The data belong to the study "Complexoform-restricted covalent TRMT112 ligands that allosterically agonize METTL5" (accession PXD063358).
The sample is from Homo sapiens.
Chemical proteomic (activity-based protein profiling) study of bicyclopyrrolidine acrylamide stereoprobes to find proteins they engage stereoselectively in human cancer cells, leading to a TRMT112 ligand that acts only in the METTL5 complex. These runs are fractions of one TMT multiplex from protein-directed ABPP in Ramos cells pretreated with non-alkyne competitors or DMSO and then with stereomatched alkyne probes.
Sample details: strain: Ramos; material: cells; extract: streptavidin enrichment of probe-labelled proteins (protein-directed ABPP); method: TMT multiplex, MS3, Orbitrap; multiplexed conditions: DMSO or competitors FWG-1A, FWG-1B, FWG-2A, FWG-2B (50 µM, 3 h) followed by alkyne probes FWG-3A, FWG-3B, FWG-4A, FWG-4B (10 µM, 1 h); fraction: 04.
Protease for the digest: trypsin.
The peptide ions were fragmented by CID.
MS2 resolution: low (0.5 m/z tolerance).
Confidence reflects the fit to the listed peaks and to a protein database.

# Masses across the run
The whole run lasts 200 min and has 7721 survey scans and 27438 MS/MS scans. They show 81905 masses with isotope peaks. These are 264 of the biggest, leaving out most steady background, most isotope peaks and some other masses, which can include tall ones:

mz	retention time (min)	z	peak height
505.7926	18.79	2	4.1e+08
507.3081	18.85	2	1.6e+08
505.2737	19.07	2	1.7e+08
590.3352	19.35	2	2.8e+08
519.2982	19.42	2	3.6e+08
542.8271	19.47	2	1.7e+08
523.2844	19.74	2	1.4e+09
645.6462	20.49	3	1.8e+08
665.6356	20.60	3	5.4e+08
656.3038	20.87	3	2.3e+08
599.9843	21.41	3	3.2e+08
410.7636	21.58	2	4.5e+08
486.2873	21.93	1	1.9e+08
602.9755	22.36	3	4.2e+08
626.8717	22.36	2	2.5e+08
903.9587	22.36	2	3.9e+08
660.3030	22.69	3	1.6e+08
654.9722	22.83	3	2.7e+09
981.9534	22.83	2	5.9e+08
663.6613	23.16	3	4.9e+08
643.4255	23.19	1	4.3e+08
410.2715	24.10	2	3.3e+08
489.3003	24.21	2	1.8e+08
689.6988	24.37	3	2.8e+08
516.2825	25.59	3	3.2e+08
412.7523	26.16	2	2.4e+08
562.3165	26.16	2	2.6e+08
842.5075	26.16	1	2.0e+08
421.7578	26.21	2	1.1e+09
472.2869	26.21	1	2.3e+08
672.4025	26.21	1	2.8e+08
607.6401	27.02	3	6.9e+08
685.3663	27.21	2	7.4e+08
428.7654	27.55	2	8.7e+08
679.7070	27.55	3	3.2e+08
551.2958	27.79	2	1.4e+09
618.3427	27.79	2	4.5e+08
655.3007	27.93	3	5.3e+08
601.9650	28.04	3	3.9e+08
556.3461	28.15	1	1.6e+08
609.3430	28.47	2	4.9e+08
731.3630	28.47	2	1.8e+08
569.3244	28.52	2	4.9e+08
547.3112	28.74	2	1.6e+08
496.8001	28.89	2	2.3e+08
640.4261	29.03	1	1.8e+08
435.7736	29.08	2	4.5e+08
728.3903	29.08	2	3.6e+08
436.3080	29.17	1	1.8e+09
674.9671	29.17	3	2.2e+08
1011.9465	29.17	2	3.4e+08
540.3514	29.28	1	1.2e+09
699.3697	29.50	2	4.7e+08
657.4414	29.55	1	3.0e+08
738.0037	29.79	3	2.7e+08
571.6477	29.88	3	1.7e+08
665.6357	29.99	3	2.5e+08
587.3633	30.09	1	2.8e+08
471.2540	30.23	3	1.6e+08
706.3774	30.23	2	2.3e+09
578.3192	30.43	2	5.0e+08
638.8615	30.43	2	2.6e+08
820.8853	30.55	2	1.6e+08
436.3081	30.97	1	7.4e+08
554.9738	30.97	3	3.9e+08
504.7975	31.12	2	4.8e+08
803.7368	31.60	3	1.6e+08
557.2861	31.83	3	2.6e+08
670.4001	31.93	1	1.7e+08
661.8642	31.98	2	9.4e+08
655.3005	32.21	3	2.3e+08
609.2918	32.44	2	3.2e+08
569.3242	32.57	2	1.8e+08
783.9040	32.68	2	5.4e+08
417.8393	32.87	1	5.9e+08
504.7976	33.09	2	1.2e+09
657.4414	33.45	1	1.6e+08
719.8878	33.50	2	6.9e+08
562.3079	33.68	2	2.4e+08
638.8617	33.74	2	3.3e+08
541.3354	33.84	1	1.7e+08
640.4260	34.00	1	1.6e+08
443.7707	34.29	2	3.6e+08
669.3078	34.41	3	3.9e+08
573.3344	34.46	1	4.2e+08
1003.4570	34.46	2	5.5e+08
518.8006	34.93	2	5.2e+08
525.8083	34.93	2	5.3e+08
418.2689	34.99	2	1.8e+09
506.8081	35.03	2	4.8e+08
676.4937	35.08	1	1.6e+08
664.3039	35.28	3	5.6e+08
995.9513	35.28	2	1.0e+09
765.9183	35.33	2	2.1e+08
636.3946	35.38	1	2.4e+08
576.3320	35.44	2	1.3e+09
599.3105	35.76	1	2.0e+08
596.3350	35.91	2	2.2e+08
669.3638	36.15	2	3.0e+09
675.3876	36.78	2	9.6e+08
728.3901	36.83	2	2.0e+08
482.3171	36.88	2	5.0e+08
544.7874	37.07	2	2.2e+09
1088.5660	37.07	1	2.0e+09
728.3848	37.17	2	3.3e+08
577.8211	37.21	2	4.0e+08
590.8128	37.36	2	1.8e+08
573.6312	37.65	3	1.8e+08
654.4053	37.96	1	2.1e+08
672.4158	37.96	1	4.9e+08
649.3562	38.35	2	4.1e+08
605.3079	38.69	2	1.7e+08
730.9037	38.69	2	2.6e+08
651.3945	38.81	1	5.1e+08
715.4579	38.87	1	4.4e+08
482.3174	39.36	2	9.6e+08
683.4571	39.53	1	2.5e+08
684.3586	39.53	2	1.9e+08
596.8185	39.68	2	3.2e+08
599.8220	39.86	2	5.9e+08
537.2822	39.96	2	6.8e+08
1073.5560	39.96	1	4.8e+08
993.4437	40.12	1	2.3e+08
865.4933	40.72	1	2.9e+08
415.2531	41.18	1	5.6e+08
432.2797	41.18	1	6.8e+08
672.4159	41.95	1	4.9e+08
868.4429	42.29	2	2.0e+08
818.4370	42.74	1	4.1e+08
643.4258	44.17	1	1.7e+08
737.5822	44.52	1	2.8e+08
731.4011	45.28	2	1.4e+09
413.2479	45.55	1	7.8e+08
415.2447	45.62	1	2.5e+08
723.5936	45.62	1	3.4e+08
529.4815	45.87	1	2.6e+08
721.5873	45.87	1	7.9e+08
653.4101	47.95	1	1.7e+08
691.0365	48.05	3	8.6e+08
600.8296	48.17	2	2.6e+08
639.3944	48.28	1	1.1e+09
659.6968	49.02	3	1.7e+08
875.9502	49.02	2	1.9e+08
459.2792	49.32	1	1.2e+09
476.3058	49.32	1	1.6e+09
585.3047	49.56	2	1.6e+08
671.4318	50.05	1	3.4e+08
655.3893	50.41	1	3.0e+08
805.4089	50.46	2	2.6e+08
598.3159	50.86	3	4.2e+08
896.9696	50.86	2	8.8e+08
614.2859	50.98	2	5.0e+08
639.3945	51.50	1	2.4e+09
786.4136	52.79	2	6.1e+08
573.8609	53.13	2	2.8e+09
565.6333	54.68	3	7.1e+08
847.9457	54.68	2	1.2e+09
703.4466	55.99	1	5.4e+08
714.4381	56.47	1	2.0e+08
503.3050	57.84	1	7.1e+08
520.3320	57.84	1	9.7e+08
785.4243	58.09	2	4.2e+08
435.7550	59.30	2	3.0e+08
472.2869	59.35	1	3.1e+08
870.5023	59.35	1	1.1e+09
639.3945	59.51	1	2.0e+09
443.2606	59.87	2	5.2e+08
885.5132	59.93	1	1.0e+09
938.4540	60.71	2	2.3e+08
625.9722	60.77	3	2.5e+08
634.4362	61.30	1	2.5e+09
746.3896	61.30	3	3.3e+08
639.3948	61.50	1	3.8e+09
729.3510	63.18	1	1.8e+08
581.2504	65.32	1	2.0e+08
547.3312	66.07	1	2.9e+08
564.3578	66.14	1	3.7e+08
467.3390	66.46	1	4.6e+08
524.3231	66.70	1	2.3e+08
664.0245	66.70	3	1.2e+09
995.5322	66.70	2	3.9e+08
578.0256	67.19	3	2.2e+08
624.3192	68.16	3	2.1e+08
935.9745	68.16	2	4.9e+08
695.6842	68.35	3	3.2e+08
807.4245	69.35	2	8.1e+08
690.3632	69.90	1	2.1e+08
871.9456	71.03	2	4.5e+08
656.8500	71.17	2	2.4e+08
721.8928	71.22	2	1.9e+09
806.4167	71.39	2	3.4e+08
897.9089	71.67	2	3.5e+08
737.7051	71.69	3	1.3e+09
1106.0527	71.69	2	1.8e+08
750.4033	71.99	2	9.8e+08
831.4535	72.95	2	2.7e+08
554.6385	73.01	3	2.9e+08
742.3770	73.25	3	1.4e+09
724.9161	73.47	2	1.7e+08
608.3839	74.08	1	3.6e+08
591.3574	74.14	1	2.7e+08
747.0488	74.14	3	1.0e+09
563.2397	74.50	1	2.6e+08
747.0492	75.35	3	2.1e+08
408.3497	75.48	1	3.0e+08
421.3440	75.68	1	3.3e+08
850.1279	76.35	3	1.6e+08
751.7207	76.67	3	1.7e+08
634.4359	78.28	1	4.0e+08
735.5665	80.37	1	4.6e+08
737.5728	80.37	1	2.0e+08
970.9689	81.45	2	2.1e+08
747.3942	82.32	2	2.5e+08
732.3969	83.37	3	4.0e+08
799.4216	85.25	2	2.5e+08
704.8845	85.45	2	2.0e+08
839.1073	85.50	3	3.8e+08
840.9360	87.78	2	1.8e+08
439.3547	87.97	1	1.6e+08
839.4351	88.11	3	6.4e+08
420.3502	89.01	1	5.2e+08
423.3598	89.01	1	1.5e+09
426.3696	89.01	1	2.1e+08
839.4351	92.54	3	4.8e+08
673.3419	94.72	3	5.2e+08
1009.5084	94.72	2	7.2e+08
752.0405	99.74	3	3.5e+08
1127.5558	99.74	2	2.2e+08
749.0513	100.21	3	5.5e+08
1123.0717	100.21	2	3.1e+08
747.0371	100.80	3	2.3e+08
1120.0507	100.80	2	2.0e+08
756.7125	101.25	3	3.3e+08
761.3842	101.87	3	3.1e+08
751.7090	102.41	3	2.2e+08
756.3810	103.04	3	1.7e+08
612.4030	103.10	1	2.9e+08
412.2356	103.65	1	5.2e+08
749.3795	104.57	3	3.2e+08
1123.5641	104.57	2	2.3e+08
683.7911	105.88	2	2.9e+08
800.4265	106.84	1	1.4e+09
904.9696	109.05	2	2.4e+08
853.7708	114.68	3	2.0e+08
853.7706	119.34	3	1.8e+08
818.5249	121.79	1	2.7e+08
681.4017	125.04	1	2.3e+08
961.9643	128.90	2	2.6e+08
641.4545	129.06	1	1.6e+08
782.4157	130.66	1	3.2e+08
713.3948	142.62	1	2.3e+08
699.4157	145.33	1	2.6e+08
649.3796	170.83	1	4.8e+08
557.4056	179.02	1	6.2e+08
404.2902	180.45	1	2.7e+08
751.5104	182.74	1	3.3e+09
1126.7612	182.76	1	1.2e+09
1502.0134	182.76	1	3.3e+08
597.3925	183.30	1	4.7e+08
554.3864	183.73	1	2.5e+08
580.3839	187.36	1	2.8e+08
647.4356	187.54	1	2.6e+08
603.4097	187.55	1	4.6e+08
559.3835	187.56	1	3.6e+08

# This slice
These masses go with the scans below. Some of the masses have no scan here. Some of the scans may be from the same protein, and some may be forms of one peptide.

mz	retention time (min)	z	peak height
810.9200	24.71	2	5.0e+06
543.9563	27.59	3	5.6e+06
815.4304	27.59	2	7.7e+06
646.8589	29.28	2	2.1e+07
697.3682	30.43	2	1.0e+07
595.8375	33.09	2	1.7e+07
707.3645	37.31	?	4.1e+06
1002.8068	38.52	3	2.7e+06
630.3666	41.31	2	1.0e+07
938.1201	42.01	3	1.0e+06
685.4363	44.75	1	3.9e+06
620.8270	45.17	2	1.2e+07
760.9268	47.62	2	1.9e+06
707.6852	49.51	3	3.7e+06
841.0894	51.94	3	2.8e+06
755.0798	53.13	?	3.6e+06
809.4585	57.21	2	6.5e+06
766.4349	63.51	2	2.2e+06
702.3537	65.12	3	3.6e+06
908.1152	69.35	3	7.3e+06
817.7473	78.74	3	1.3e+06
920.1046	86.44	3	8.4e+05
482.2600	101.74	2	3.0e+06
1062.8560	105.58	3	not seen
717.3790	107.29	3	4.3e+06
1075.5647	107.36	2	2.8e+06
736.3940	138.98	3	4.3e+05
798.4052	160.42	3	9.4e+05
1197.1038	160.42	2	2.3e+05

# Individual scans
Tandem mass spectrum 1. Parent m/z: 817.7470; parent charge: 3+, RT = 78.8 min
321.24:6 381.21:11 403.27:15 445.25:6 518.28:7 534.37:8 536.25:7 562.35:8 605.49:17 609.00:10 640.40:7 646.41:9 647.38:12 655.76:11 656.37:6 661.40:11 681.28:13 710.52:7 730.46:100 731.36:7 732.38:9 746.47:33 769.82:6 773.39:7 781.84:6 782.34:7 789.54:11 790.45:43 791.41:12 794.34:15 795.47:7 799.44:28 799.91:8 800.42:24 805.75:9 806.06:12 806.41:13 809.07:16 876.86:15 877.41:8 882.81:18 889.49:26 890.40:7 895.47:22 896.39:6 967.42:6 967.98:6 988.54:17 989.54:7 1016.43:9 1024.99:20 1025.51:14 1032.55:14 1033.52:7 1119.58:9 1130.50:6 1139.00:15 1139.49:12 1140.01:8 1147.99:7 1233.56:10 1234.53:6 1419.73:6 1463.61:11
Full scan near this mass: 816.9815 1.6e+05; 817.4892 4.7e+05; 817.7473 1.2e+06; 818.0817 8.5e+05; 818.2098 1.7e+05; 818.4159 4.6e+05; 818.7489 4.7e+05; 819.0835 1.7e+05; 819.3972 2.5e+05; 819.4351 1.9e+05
Proposed peptide: [TMTpro]-EAGVEVVTENSHTLYDLDR
Reliability: 0.99
Identified fragments: y3 = 403.27, y4 = 518.28, y5 = 681.28, y6 = 794.34, y7 = 895.47, y8 = 1032.55, y9 = 1119.58, y10 = 1233.56, y12 = 1463.61, y12^2 = 732.38, y13^2 = 782.34, b3 = 562.35, b4 = 661.40, b5 = 790.45, b6 = 889.49, b7 = 988.54, b11 = 1419.73, b11^2 = 710.52, b15^2 = 967.98, b16^2 = 1024.99, b18^2 = 1139.00, a3 = 534.37, b5+i = 791.41, y6+i = 795.47, b6+i = 890.40, y7+i = 896.39, b7+i = 989.54, y8+i = 1033.52, y10+i = 1234.53

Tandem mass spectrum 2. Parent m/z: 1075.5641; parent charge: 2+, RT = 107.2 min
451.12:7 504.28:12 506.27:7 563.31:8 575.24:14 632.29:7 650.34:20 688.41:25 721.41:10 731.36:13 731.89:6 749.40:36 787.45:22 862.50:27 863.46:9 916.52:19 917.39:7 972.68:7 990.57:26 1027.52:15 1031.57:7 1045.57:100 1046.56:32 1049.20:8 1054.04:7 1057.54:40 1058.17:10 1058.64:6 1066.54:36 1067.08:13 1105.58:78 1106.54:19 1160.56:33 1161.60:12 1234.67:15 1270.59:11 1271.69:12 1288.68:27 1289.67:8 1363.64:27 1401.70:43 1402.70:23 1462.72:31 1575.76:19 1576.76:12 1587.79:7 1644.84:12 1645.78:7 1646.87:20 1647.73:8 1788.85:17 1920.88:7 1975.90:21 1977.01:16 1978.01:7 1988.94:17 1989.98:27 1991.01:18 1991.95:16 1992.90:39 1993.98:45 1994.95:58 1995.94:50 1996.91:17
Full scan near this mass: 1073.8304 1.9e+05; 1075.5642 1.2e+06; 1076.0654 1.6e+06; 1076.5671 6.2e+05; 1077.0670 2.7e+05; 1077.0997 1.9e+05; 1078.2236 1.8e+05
Proposed peptide: [TMTpro]-GGSGSVLQDEEVLASLER
Reliability: 0.99
Identified fragments: y4 = 504.28, y5 = 575.24, y6 = 688.41, y7 = 787.45, y8 = 916.52, y9 = 1045.57, y10 = 1160.56, y11 = 1288.68, y12 = 1401.70, y14 = 1587.79, y15 = 1644.84, y17 = 1788.85, b3 = 506.27, b4 = 563.31, b5 = 650.34, b6 = 749.40, b7 = 862.50, b8 = 990.57, b9 = 1105.58, b10 = 1234.67, b11 = 1363.64, b12 = 1462.72, b13 = 1575.76, b14 = 1646.87, b17 = 1975.90, y9-18 = 1027.52, y11-18 = 1270.59, y11-17 = 1271.69, b5-18 = 632.29, b6-18 = 731.36, b8-18 = 972.68, a6 = 721.41, precursor-18^2 = 1066.54, b7+i = 863.46, y8+i = 917.39, y9+i = 1046.56, b9+i = 1106.54, y10+i = 1161.60, y11+i = 1289.67, y12+i = 1402.70, b13+i = 1576.76, y15+i = 1645.78, b14+i = 1647.73, b17+i = 1977.01

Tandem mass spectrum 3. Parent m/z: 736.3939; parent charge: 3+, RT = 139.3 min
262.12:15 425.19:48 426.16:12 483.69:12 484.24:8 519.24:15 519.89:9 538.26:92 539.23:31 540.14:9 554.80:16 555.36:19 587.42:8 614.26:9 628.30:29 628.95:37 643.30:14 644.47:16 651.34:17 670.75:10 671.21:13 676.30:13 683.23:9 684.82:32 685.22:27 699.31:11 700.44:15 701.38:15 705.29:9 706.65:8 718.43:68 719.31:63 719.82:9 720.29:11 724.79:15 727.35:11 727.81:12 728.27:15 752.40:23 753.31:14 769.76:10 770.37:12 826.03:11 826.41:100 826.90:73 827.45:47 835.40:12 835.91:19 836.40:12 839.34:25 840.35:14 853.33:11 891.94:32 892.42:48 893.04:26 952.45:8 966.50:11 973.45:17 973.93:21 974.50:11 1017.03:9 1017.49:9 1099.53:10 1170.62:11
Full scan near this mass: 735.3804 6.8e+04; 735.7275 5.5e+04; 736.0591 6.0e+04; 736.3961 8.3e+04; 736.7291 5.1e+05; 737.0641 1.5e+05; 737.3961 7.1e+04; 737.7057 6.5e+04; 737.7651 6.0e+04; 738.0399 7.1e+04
Proposed peptide: [TMTpro]-AM[Oxidation]TTGAIAAM[Oxidation]LSTILYSR
Reliability: 0.99
Identified fragments: y2 = 262.12, y3 = 425.19, y4 = 538.26, y5 = 651.34, y6 = 752.40, y7 = 839.34, y8 = 952.45, y9 = 1099.53, y10 = 1170.62, b6 = 853.33, b7 = 966.50, b9^2 = 554.80, b10^2 = 628.30, b11^2 = 684.82, b12^2 = 728.27, b14^2 = 835.91, b15^2 = 892.42, b16^2 = 973.45, b17^2 = 1017.03, b14-18^2 = 826.41, y3+i = 426.16, y4+i = 539.23, y6+i = 753.31, y7+i = 840.35

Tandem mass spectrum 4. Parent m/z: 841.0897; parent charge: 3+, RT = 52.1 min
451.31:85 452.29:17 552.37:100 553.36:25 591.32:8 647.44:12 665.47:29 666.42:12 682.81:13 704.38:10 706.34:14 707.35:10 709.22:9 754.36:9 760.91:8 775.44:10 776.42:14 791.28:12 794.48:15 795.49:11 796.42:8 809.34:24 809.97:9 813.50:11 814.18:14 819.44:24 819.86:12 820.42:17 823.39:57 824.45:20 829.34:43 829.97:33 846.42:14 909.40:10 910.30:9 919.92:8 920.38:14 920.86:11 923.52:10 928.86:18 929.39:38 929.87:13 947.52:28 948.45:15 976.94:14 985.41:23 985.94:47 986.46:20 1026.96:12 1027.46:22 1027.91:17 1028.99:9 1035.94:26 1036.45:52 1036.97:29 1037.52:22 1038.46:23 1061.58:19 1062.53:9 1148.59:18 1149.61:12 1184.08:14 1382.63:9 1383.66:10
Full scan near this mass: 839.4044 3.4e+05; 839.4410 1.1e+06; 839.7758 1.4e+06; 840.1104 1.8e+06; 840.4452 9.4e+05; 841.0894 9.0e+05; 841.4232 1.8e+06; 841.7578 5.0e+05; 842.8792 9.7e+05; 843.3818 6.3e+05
Proposed peptide: [TMTpro]-NATDLQNSSM[Oxidation]SEEELTK[TMTpro]
Reliability: 0.99
Identified fragments: y1 = 451.31, y2 = 552.37, y3 = 665.47, y4 = 794.48, y5 = 923.52, b3 = 591.32, b4 = 706.34, b5 = 819.44, b6 = 947.52, b7 = 1061.58, b8 = 1148.59, b10 = 1382.63, b14^2 = 929.39, b15^2 = 985.94, b16^2 = 1036.45, y3-18 = 647.44, b10-18^2 = 682.81, b14-18^2 = 919.92, b16-18^2 = 1026.96, y1+i = 452.29, y2+i = 553.36, y3+i = 666.42, b6+i = 948.45, b7+i = 1062.53, b8+i = 1149.61

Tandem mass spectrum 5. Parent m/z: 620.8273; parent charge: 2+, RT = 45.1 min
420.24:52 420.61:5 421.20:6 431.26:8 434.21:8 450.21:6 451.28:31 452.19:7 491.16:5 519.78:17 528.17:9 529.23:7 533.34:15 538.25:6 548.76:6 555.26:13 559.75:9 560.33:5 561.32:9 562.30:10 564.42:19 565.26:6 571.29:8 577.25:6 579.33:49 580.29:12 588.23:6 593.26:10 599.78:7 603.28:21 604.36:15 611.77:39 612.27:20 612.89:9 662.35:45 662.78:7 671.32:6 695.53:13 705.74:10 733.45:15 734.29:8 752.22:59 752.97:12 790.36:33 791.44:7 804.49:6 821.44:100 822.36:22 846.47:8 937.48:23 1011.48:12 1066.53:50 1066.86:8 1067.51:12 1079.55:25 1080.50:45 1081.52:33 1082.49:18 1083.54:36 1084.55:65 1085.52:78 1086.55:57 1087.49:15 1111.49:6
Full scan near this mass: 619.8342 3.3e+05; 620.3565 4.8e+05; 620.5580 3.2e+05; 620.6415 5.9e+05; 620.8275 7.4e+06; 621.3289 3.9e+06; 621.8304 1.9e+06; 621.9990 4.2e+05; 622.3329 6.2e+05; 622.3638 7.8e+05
Proposed peptide: [TMTpro]-DLEQFER
Reliability: 0.99
Identified fragments: y3 = 451.28, y4 = 579.33, y6 = 821.44, b1 = 420.24, b2 = 533.34, b3 = 662.35, b4 = 790.36, b5 = 937.48, b6 = 1066.53, y3-17 = 434.21, y4-18 = 561.32, y4-17 = 562.30, precursor-18^2 = 611.77, y3+i = 452.19, y4+i = 580.29, b4+i = 791.44, y6+i = 822.36

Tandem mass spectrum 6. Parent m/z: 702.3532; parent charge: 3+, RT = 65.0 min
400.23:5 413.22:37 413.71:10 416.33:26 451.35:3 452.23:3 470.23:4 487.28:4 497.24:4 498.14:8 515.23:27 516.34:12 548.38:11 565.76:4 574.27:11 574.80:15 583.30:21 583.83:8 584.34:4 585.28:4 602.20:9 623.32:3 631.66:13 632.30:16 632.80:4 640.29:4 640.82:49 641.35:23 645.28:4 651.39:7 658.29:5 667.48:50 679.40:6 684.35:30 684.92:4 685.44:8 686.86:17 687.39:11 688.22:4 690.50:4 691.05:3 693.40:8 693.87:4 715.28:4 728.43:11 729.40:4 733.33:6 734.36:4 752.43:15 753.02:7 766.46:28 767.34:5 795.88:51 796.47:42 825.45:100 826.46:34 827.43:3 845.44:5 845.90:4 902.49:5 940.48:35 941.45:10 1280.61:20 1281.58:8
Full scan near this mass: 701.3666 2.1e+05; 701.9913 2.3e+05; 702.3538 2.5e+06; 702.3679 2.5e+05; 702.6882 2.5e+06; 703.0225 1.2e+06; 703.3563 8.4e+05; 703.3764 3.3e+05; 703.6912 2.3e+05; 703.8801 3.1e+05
Proposed peptide: DGENVSMK[TMTpro]DPPDLLDR
Reliability: 0.99
Identified fragments: y4 = 516.34, y6 = 728.43, y7 = 825.45, y7^2 = 413.22, y8 = 940.48, y9^2 = 686.86, y10^2 = 752.43, y12^2 = 845.44, y13^2 = 902.49, b5 = 515.23, b7 = 733.33, b8^2 = 583.30, b9 = 1280.61, b9^2 = 640.82, b5-18 = 497.24, b5-17 = 498.14, b7-18 = 715.28, a5 = 487.28, a6 or b8-18^2 = 574.27, b6 or y13^3 = 602.20, b9-17^2 or b9-18^2 = 632.30, y6+i = 729.40, y7+i = 826.46, y8+i = 941.45, b9+i = 1281.58

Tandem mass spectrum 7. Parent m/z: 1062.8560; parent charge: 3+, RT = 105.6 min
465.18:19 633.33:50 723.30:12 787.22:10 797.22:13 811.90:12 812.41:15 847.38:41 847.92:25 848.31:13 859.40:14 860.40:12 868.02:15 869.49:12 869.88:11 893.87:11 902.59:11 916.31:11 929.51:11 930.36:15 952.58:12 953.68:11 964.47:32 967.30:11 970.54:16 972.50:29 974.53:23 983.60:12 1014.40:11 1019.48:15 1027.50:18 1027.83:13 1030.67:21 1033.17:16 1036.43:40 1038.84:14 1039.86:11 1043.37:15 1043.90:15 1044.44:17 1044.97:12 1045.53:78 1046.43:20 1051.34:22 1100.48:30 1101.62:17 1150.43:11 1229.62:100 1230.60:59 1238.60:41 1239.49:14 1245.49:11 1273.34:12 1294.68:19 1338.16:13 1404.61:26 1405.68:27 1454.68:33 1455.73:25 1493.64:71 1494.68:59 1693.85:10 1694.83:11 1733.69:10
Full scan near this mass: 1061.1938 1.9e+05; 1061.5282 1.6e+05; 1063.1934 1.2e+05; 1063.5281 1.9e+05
Proposed peptide: [TMTpro]-EAQPELQEPQPAAPGTPGGFSEVM[Oxidation]GSALA
Reliability: 0.90
Identified fragments: y10 = 1027.50, y13 = 1238.60, y16 = 1493.64, b3 = 633.33, b5 = 859.40, b6 = 972.50, b7 = 1100.48, b8 = 1229.62, b10 = 1454.68, b13 = 1693.85, b13^2 = 847.38, b25-18^2 = 1404.61, b7+i = 1101.62, b8+i = 1230.60, y13+i = 1239.49, b10+i = 1455.73, y16+i = 1494.68, b13+i = 1694.83

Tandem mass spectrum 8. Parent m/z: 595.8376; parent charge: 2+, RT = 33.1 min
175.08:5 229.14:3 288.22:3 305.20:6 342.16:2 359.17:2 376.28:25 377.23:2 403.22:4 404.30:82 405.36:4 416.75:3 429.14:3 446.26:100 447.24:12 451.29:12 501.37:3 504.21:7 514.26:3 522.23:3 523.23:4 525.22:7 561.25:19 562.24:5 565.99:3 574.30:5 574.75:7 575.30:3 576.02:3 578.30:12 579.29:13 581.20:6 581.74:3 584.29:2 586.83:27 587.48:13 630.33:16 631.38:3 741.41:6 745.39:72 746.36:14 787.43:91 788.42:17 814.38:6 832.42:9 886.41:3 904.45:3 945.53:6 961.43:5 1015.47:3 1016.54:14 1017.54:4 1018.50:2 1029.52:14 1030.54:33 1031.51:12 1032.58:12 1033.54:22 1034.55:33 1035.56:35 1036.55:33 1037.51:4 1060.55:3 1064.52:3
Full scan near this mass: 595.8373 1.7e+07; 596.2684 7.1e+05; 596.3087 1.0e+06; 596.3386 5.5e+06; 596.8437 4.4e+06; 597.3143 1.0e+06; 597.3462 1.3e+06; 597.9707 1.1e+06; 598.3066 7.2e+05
Proposed peptide: [TMTpro]-VPEDSLAR
Reliability: 0.99
Identified fragments: y1 = 175.08, y3 = 359.17, y4 = 446.26, y5 = 561.25, y7 = 787.43, b1 = 404.30, b2 = 501.37, b3 = 630.33, b4 = 745.39, b5 = 832.42, b6 = 945.53, b7 = 1016.54, y2-17 = 229.14, y3-17 = 342.16, y4-17 = 429.14, b5-18 = 814.38, a1 = 376.28, precursor-18^2 = 586.83, b1+i = 405.36, y4+i = 447.24, y5+i = 562.24, b3+i = 631.38, b4+i = 746.36, y7+i = 788.42, b7+i = 1017.54

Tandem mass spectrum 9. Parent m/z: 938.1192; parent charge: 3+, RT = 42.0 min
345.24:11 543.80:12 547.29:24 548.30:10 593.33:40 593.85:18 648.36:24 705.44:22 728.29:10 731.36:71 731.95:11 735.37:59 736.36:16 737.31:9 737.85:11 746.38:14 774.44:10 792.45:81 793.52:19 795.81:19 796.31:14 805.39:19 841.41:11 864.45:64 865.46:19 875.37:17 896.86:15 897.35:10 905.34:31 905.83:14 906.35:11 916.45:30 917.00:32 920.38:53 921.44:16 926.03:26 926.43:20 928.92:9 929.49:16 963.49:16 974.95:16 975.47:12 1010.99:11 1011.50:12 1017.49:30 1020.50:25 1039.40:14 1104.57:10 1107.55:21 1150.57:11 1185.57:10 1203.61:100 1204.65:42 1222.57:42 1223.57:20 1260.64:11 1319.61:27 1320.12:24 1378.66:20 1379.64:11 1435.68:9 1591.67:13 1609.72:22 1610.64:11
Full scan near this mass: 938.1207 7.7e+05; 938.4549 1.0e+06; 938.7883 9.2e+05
Proposed peptide: [TMTpro]-SANQSPQSVGSSGVDSGVESTSDGLR
Reliability: 0.99
Identified fragments: y3 = 345.24, y5 = 547.29, y6 = 648.36, y7 = 735.37, y8 = 864.45, y9 = 963.49, y10 = 1020.50, y11 = 1107.55, y12 = 1222.57, y14 = 1378.66, y17 = 1609.72, y17^2 = 805.39, y21^2 = 1010.99, b4 = 705.44, b5 = 792.45, b7 = 1017.49, b8 = 1104.57, b9 = 1203.61, b10 = 1260.64, b13^2 = 746.38, b14^2 = 795.81, b16^2 = 896.86, b18^2 = 974.95, b19^2 = 1039.40, b25^2 = 1319.61, b5-18 = 774.44, b9-18 = 1185.57, b17-18^2 = 916.45, y5+i = 548.30, y7+i = 736.36, b5+i = 793.52, y8+i = 865.46, b9+i = 1204.65, y12+i = 1223.57, y14+i = 1379.64, y17+i = 1610.64

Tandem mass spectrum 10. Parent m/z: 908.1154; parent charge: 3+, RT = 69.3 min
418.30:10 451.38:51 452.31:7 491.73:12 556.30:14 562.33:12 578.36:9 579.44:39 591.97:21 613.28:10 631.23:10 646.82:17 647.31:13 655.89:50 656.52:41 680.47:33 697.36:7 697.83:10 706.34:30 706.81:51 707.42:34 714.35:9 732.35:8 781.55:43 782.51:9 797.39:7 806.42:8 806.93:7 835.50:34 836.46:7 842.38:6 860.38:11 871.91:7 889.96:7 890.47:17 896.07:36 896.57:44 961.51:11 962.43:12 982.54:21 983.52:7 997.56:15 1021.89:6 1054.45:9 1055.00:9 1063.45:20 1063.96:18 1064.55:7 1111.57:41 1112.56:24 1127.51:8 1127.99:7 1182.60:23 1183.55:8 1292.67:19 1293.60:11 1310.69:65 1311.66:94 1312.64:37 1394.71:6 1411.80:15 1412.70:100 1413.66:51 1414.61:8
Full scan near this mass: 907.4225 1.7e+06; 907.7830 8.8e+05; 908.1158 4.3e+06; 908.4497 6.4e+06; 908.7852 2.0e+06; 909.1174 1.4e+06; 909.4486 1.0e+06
Proposed peptide: [TMTpro]-IC[Carbamidomethyl]EQFEAETPTDSETTQK[TMTpro]
Reliability: 0.99
Identified fragments: y1 = 451.38, y2 = 579.44, y3 = 680.47, y4 = 781.55, y6 = 997.56, y9 = 1310.69, y9^2 = 655.89, y10 = 1411.80, y10^2 = 706.34, b1 = 418.30, b2 = 578.36, b3 = 707.42, b4 = 835.50, b5 = 982.54, b6 = 1111.57, b7 = 1182.60, b7^2 = 591.97, b8 = 1311.66, b9 = 1412.70, b15^2 = 1021.89, y2-17 = 562.33, y9-18 = 1292.67, y10-18^2 = 697.36, b14-18^2 = 962.43, b17-18^2 = 1127.51, y1+i = 452.31, y4+i = 782.51, b4+i = 836.46, b5+i = 983.52, b7+i = 1183.55, b8+i = 1312.64, b9+i = 1413.66

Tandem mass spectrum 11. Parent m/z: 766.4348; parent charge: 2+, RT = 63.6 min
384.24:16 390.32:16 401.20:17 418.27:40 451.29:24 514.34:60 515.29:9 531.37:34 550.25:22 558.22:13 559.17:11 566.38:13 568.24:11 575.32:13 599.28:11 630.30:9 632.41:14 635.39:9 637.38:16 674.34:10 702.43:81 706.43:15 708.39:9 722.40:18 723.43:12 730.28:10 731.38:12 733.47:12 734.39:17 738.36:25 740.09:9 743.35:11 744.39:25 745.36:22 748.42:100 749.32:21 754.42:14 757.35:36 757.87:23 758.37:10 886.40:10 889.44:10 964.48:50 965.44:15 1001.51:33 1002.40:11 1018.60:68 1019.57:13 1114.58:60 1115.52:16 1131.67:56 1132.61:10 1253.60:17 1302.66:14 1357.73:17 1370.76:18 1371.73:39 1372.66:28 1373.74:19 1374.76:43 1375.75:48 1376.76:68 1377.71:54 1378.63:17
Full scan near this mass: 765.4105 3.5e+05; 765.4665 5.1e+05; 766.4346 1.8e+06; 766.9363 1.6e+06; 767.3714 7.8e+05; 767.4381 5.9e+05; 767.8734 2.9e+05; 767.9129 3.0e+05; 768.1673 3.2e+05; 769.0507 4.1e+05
Proposed peptide: [TMTpro]-LITEQELPER
Reliability: 0.99
Identified fragments: y3 = 401.20, y4 = 514.34, y8 = 1001.51, y9 = 1114.58, b1 = 418.27, b2 = 531.37, b3 = 632.41, b5 = 889.44, b6 = 1018.60, b7 = 1131.67, b9 = 1357.73, y3-17 = 384.24, y6-17 = 754.42, a1 = 390.32, a4 = 733.47, precursor-18^2 = 757.35, y4+i = 515.29, y8+i = 1002.40, b6+i = 1019.57, y9+i = 1115.52, b7+i = 1132.61

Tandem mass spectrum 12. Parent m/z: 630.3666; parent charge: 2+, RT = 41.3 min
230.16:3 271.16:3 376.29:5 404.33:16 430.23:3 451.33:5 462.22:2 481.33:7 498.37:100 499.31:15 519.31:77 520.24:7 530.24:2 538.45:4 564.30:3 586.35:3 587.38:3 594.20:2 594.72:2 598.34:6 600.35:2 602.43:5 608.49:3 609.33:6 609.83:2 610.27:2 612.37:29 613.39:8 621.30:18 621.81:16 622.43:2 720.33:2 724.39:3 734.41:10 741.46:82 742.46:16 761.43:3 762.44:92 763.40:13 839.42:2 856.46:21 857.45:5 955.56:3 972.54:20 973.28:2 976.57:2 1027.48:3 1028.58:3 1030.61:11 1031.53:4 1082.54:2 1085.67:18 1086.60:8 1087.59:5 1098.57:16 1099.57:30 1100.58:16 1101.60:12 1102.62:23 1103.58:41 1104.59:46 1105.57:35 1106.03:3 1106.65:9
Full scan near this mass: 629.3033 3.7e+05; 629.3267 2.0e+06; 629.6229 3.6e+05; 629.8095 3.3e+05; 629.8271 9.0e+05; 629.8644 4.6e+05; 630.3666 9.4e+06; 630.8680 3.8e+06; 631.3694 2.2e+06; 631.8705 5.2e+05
Proposed peptide: [TMTpro]-VDNEPIIR
Reliability: 0.98
Identified fragments: y4 = 498.37, y6 = 741.46, y7 = 856.46, b1 = 404.33, b2 = 519.31, b4 = 762.44, b6 = 972.54, b7 = 1085.67, y2-17 = 271.16, y4-17 = 481.33, y5-18 = 609.33, y6-17 = 724.39, y7-17 = 839.42, b6-17 = 955.56, a1 = 376.29, a4 = 734.41, precursor-18^2 = 621.30, y4+i = 499.31, b2+i = 520.24, y6+i = 742.46, b4+i = 763.40, y7+i = 857.45, b7+i = 1086.60

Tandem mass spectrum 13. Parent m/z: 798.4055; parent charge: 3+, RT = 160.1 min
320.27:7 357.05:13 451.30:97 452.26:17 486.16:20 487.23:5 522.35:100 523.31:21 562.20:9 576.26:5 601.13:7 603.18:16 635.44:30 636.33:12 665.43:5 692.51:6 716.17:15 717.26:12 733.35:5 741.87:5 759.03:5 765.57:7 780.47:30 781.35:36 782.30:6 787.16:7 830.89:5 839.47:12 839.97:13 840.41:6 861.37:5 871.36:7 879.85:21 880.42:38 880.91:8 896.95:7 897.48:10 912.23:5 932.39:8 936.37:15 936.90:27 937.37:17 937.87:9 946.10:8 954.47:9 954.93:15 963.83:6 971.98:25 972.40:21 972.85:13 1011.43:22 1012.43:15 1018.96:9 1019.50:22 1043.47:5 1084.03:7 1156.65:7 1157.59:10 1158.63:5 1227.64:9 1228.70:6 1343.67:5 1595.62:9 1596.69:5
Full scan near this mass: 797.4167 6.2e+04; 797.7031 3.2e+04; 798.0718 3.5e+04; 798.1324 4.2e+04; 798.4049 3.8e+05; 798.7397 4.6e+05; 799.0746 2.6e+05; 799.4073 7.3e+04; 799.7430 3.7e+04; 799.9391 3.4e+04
Proposed peptide: [Acetyl]-ANEEDDPVVQEIDVYLAK[TMTpro]
Reliability: 0.99
Identified fragments: y1 = 451.30, y2 = 522.35, y3 = 635.44, y10^2 = 741.87, y12^2 = 839.97, y13^2 = 896.95, y14^2 = 954.93, y15^2 = 1019.50, y16^2 = 1084.03, b3 = 357.05, b4 = 486.16, b5 = 601.13, b6 = 716.17, b8 = 912.23, b9 = 1011.43, b14 = 1595.62, b15^2 = 879.85, b16^2 = 936.90, b17^2 = 971.98, y4-18 = 780.47, y1+i = 452.26, b4+i = 487.23, y2+i = 523.31, y3+i = 636.33, b9+i = 1012.43, b14+i = 1596.69

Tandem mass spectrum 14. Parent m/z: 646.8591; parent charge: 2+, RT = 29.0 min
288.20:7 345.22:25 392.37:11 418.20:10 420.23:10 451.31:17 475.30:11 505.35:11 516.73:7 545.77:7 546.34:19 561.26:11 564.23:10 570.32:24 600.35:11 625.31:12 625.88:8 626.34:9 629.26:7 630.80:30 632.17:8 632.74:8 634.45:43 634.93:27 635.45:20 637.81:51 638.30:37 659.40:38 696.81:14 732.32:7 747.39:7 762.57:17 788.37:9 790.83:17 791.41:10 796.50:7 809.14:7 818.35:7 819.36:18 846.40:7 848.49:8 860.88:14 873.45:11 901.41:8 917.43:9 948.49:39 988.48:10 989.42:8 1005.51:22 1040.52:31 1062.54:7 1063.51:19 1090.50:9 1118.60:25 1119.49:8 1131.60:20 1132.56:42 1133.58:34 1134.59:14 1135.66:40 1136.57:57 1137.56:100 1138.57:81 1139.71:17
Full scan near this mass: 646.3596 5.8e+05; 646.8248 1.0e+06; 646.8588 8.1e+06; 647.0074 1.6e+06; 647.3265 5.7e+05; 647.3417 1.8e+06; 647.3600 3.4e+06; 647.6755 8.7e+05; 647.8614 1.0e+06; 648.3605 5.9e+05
Proposed peptide: [TMTpro]-SLEGQEGLR
Reliability: 0.99
Identified fragments: y2 = 288.20, y3 = 345.22, y6 = 659.40, y7 = 788.37, y8 = 901.41, y8^2 = 451.31, b1 = 392.37, b2 = 505.35, b3 = 634.45, b5 = 819.36, b6 = 948.49, b7 = 1005.51, b8 = 1118.60, b7-17 = 988.48, a5 = 791.41, precursor-18^2 = 637.81, b8+i = 1119.49

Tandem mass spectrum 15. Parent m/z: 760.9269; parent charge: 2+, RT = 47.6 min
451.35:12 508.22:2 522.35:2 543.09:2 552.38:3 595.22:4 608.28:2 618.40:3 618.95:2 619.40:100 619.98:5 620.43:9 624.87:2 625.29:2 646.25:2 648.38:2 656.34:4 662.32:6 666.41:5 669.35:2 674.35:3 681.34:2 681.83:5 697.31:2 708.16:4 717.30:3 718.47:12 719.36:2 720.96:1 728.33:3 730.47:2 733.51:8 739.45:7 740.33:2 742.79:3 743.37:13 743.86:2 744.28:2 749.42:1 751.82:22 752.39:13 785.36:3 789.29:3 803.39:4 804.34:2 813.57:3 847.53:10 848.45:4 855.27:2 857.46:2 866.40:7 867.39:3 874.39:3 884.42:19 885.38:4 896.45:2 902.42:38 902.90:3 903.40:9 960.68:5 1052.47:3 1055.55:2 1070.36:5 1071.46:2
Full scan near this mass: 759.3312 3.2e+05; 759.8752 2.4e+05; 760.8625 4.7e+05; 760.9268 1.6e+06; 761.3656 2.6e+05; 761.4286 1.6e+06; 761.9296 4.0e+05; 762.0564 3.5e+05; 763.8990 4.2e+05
Proposed peptide: LGSSSEIEVPAK[TMTpro]
Reliability: 0.99
Identified fragments: y1 = 451.35, y2 = 522.35, y3 = 619.40, y4 = 718.47, y5 = 847.53, y6 = 960.68, b7 = 674.35, b8 = 803.39, b9 = 902.42, b7-18 = 656.34, b8-18 = 785.36, b9-18 = 884.42, b11-18 = 1052.47, precursor-18^2 = 751.82, y4+i = 719.36, b8+i = 804.34, y5+i = 848.45, b9-18+i = 885.38

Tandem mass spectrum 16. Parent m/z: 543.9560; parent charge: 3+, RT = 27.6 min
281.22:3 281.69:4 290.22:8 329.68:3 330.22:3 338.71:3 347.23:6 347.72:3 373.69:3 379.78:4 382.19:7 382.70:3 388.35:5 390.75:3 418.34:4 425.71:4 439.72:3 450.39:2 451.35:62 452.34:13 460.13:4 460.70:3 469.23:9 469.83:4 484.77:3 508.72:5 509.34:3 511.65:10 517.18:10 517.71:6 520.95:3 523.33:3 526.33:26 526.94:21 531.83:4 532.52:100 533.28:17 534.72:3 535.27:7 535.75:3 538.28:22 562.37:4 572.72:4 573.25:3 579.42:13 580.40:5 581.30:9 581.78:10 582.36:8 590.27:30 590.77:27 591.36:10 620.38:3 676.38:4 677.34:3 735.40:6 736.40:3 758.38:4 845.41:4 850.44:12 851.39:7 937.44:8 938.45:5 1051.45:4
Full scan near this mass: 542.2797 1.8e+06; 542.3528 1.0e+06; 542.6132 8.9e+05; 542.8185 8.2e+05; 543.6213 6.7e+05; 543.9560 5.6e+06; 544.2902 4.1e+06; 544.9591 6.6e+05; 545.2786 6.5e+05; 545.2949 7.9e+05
Proposed peptide: [TMTpro]-LDSDDSNQK[TMTpro]
Reliability: 0.99
Identified fragments: y1 = 451.35, y2 = 579.42, y2^2 = 290.22, y4^2 = 390.75, b1 = 418.34, b3 = 620.38, b4 = 735.40, b5 = 850.44, b5^2 = 425.71, b6 = 937.44, b6^2 = 469.23, b7 = 1051.45, b7^2 = 526.33, b8^2 = 590.27, y2-17 = 562.37, y3-17 = 676.38, b7-18^2 = 517.18, b8-18^2 = 581.30, precursor-18^3 = 538.28, y1+i = 452.34, y2+i = 580.40, b4+i = 736.40, b5+i = 851.39, b6+i = 938.45

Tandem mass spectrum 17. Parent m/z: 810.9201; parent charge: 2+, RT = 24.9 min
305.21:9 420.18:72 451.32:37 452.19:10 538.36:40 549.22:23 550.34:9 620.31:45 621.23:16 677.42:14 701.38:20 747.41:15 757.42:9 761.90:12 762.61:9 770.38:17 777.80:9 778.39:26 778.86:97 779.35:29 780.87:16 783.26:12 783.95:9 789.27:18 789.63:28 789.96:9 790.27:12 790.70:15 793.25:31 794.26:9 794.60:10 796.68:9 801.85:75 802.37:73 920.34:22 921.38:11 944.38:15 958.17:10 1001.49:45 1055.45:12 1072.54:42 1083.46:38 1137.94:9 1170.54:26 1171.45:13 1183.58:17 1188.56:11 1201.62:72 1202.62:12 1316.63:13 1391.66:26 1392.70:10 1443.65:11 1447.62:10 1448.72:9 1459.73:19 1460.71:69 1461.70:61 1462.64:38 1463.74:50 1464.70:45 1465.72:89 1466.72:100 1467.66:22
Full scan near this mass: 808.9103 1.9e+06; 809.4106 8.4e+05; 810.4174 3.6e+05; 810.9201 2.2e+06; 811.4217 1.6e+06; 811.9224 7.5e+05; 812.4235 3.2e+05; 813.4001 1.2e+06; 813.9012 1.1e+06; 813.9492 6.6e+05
Proposed peptide: [TMTpro]-DEAGENYSK[TMTpro]
Reliability: 0.99
Identified fragments: y1 = 451.32, y2 = 538.36, y3 = 701.38, y5 = 944.38, y6 = 1001.49, y7 = 1072.54, y8 = 1201.62, b1 = 420.18, b2 = 549.22, b3 = 620.31, b4 = 677.42, b6 = 920.34, b7 = 1083.46, b8 = 1170.54, y8-18 = 1183.58, a5 = 778.39, a7 or y7-17 = 1055.45, precursor-18^2 = 801.85, y1+i = 452.19, b2+i = 550.34, b3+i = 621.23, b6+i = 921.38, b8+i = 1171.45, y8+i = 1202.62

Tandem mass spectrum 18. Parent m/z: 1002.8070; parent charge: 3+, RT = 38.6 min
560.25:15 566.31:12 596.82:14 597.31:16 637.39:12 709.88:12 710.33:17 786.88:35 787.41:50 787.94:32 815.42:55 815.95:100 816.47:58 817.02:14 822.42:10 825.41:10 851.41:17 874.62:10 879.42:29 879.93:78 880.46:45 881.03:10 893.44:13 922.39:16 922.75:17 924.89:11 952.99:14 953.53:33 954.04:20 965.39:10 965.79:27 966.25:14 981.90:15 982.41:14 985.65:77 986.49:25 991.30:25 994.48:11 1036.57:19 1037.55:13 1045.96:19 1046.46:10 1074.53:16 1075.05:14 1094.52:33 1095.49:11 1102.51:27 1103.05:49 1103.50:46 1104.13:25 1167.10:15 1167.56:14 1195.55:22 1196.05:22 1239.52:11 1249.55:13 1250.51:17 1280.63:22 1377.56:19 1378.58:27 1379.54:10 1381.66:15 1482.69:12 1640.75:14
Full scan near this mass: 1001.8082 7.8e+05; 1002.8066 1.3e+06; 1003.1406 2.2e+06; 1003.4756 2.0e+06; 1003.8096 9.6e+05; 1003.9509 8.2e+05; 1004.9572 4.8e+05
Proposed peptide: [Acetyl]-AESGGSSGGAGGGGAFGAGPGPERPNSTADK[TMTpro]
Reliability: 0.90
Identified fragments: y2 = 566.31, y3 = 637.39, y5 = 825.41, y7 = 1036.57, y8^2 = 596.82, y12^2 = 787.41, y13^2 = 815.42, y15^2 = 879.93, y16^2 = 952.99, y19^2 = 1045.96, y21^2 = 1103.05, y24^2 = 1195.55, y28^3 = 893.44, y30^3 = 965.39, b16 = 1249.55, b18 = 1377.56, b24^2 = 985.65, y29^3 or y6-17 = 922.39, y7+i = 1037.55

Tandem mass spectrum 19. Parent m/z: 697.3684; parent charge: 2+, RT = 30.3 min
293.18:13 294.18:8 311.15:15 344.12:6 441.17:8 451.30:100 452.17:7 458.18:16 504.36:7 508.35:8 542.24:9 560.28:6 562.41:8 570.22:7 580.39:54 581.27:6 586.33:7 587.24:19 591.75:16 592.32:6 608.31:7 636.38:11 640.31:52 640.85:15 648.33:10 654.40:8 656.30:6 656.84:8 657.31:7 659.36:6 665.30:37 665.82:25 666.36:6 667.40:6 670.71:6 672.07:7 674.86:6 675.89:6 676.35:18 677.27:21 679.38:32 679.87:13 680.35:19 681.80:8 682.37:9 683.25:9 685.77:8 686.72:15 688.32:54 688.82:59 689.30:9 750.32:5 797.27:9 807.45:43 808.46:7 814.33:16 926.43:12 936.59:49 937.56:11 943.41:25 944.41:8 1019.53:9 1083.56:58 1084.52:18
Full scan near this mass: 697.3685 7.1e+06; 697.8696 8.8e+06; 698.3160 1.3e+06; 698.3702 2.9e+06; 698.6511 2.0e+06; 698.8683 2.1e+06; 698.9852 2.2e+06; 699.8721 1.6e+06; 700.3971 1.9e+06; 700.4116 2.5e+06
Proposed peptide: NPVM[Oxidation]ELNEK[TMTpro]
Reliability: 0.99
Identified fragments: y1 = 451.30, y2 = 580.39, y4 = 807.45, y5 = 936.59, y6 = 1083.56, y6^2 = 542.24, y7^2 = 591.75, y8^2 = 640.31, b3 = 311.15, b4 = 458.18, b5 = 587.24, b7 = 814.33, b8 = 943.41, y2-18 = 562.41, y3-18 = 676.35, y3-17 = 677.27, b3-18 = 293.18, b4-17 = 441.17, b5-17 = 570.22, b6-18 = 682.37, b6-17 = 683.25, b7-17 = 797.27, b8-17 = 926.43, precursor-18^2 = 688.82, y1+i = 452.17, y2+i = 581.27, y4+i = 808.46, y5+i = 937.56, b8+i = 944.41, y6+i = 1084.52

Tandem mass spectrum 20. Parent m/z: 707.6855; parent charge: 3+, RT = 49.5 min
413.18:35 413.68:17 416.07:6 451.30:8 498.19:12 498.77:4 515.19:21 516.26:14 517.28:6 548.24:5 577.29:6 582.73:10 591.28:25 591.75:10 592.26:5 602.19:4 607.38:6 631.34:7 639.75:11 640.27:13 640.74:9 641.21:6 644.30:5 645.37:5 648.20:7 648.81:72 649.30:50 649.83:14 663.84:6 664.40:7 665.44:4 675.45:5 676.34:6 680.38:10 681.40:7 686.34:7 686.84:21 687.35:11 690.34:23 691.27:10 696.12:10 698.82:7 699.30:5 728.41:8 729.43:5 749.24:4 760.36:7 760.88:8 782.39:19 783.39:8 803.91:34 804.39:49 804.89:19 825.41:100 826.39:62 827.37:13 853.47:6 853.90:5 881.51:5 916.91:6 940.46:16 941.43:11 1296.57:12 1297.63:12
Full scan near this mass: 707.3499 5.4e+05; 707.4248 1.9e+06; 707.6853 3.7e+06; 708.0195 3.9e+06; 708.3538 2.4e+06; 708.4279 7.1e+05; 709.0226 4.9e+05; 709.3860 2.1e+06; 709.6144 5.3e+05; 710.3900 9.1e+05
Relative to scan 6, this peptide measures about 16.00 Da heavier. The peaks in common include scan 6's b5, y4, y6, y7, y7^2, y8 and y9^2. Shifted by that mass, divided by the ion's charge: scan 6's b7 to 749.24, b8^2 to 591.28, b9 to 1296.57, b9^2 to 648.81, y10^2 to 760.36.
Proposed peptide: DGENVSM[Oxidation]K[TMTpro]DPPDLLDR
Reliability: 0.99
Identified fragments: y4 = 516.26, y5 = 631.34, y6 = 728.41, y7 = 825.41, y7^2 = 413.18, y8 = 940.46, y9^2 = 686.84, y10^2 = 760.36, y11^2 = 804.39, y12^2 = 853.47, b4 = 416.07, b5 = 515.19, b6 = 602.19, b7 = 749.24, b8^2 = 591.28, b9 = 1296.57, b9^2 = 648.81, b9-18^2 = 639.75, b5-17 or y4-18 = 498.19, b8-17^2 or b8-18^2 = 582.73, y4+i = 517.28, y7+i = 826.39, y8+i = 941.43, b9+i = 1297.63

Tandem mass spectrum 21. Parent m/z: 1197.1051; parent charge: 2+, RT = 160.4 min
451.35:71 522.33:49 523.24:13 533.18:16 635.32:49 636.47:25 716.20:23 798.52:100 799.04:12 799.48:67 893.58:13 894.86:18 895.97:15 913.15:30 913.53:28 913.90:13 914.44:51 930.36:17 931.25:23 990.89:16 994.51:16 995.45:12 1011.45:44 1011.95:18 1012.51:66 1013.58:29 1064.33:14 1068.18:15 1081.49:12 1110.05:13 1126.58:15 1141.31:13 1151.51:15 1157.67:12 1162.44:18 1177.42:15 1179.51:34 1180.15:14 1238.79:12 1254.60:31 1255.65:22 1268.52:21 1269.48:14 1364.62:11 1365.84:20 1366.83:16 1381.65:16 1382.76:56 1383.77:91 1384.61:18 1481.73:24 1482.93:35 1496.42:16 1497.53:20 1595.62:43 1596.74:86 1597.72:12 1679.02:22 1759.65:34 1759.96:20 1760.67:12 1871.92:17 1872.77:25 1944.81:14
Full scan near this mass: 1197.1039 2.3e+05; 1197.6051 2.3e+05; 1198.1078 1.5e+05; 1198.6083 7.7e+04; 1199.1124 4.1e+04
The same neutral mass as scan 13, at another charge and at about the same time. Recurring here: that scan's b6, b9, b14, y1, y2 and y3.
Proposed peptide: [Acetyl]-ANEEDDPVVQEIDVYLAK[TMTpro]
Reliability: 0.99
Identified fragments: y1 = 451.35, y2 = 522.33, y3 = 635.32, y4 = 798.52, y6 = 1012.51, y8 = 1254.60, y9 = 1382.76, y10 = 1481.73, b6 = 716.20, b9 = 1011.45, b11 = 1268.52, b12 = 1381.65, b13 = 1496.42, b14 = 1595.62, b16 = 1871.92, y6-18 or b9-17 = 994.51, b12-17 or y9-18 = 1364.62, y2+i = 523.24, y3+i = 636.47, y6+i = 1013.58, y8+i = 1255.65, b11+i = 1269.48

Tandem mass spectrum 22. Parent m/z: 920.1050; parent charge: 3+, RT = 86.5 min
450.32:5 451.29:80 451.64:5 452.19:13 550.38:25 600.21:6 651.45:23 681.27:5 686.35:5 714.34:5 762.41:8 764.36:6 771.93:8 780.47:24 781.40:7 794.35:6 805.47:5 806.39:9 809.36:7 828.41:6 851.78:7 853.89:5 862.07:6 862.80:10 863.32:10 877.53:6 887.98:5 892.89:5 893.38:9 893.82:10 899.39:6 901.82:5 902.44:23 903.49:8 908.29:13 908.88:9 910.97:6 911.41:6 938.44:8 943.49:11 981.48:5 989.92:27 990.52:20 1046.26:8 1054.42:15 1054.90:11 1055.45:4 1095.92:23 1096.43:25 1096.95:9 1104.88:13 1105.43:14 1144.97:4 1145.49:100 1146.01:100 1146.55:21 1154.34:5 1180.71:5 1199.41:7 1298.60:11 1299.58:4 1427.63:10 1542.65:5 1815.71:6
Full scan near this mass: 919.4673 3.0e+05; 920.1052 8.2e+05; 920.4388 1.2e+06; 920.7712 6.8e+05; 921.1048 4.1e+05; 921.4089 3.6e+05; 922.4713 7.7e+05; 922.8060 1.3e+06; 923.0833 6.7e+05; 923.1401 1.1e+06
Proposed peptide: [TMTpro]-DSSSQENM[Oxidation]VEDC[Carbamidomethyl]LYETVK[TMTpro]
Reliability: 0.99
Identified fragments: y1 = 451.29, y2 = 550.38, y3 = 651.45, y4 = 780.47, y5 = 943.49, y11^2 = 853.89, y12^2 = 910.97, b4 = 681.27, b5 = 809.36, b6 = 938.44, b8 = 1199.41, b9 = 1298.60, b10 = 1427.63, b10^2 = 714.34, b11 = 1542.65, b12^2 = 851.78, b13 = 1815.71, b13^2 = 908.29, b14^2 = 989.92, b15^2 = 1054.42, b16^2 = 1105.43, y4-18 = 762.41, b13-18^2 = 899.39, b16-18^2 = 1095.92, b17-18^2 = 1145.49, b9+i = 1299.58

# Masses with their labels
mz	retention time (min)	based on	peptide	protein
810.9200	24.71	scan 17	[TMTpro]-DEAGENYSK[TMTpro]	STRBP
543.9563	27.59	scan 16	[TMTpro]-LDSDDSNQK[TMTpro]	UBAP1
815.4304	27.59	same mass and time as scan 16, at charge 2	[TMTpro]-LDSDDSNQK[TMTpro]	UBAP1
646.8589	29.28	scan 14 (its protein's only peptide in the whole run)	[TMTpro]-SLEGQEGLR	LRRK1 (rests on one peptide)
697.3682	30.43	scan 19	NPVM[Oxidation]ELNEK[TMTpro]	STRBP (or a close relative)
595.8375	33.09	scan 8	[TMTpro]-VPEDSLAR	RASA4 (or a close relative)
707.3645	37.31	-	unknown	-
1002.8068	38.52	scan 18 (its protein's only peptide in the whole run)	[Acetyl]-AESGGSSGGAGGGGAFGAGPGPERPNSTADK[TMTpro]	KLHL26 (rests on one peptide)
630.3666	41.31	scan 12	[TMTpro]-VDNEPIIR	RASA4 (or a close relative)
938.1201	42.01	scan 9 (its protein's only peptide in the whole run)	[TMTpro]-SANQSPQSVGSSGVDSGVESTSDGLR	LPIN1 (rests on one peptide)
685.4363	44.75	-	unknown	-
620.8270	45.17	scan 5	[TMTpro]-DLEQFER	DNMBP
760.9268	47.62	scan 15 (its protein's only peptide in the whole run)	LGSSSEIEVPAK[TMTpro]	APOOL (rests on one peptide)
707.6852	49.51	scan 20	DGENVSM[Oxidation]K[TMTpro]DPPDLLDR	STRBP
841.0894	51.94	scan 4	[TMTpro]-NATDLQNSSM[Oxidation]SEEELTK[TMTpro]	PEX19
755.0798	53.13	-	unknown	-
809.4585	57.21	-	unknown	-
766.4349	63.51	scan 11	[TMTpro]-LITEQELPER	DNMBP
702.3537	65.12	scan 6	DGENVSMK[TMTpro]DPPDLLDR	STRBP
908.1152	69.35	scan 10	[TMTpro]-IC[Carbamidomethyl]EQFEAETPTDSETTQK[TMTpro]	PEX19
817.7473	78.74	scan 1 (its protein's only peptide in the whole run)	[TMTpro]-EAGVEVVTENSHTLYDLDR	CRY2 (rests on one peptide)
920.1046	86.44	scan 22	[TMTpro]-DSSSQENM[Oxidation]VEDC[Carbamidomethyl]LYETVK[TMTpro]	PAG1
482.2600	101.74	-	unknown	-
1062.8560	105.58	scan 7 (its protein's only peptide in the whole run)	[TMTpro]-EAQPELQEPQPAAPGTPGGFSEVM[Oxidation]GSALA	DUS1L (rests on one peptide)
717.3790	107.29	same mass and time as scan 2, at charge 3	[TMTpro]-GGSGSVLQDEEVLASLER	UBAP1
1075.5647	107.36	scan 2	[TMTpro]-GGSGSVLQDEEVLASLER	UBAP1
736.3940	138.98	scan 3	[TMTpro]-AM[Oxidation]TTGAIAAM[Oxidation]LSTILYSR	PSMB1
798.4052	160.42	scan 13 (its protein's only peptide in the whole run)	[Acetyl]-ANEEDDPVVQEIDVYLAK[TMTpro]	POLR3E (rests on one peptide)
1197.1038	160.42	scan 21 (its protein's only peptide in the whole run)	[Acetyl]-ANEEDDPVVQEIDVYLAK[TMTpro]	POLR3E (rests on one peptide)

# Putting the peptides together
- Scans 2 and 16: 2 peptides of Ubiquitin-associated protein 1 (UBAP1, Q9NZ09). These scans cover residues 203-220 and 271-279 of its 502 residues.
- Scans 4 and 10: 2 peptides of Peroxisomal biogenesis factor 19 (PEX19, P40855). These scans cover residues 139-155 and 228-245 of its 299 residues.
- Scans 5 and 11: 2 peptides of Dynamin-binding protein (DNMBP, Q6XZF7). These scans cover residues 595-604 and 1076-1082 of its 1577 residues.
- Scans 6, 17, 19 and 20: 3 peptides of Spermatid perinuclear RNA-binding protein (STRBP, Q96SI9). These scans cover residues 67-75, 177-192 and 513-521 of its 672 residues. 1 of the peptides could also come from a close relative.
- Scans 8 and 12: 2 peptides of Ras GTPase-activating protein 4 (RASA4, O43374). These scans cover residues 34-41 and 764-771 of its 803 residues. Each could also come from a close relative.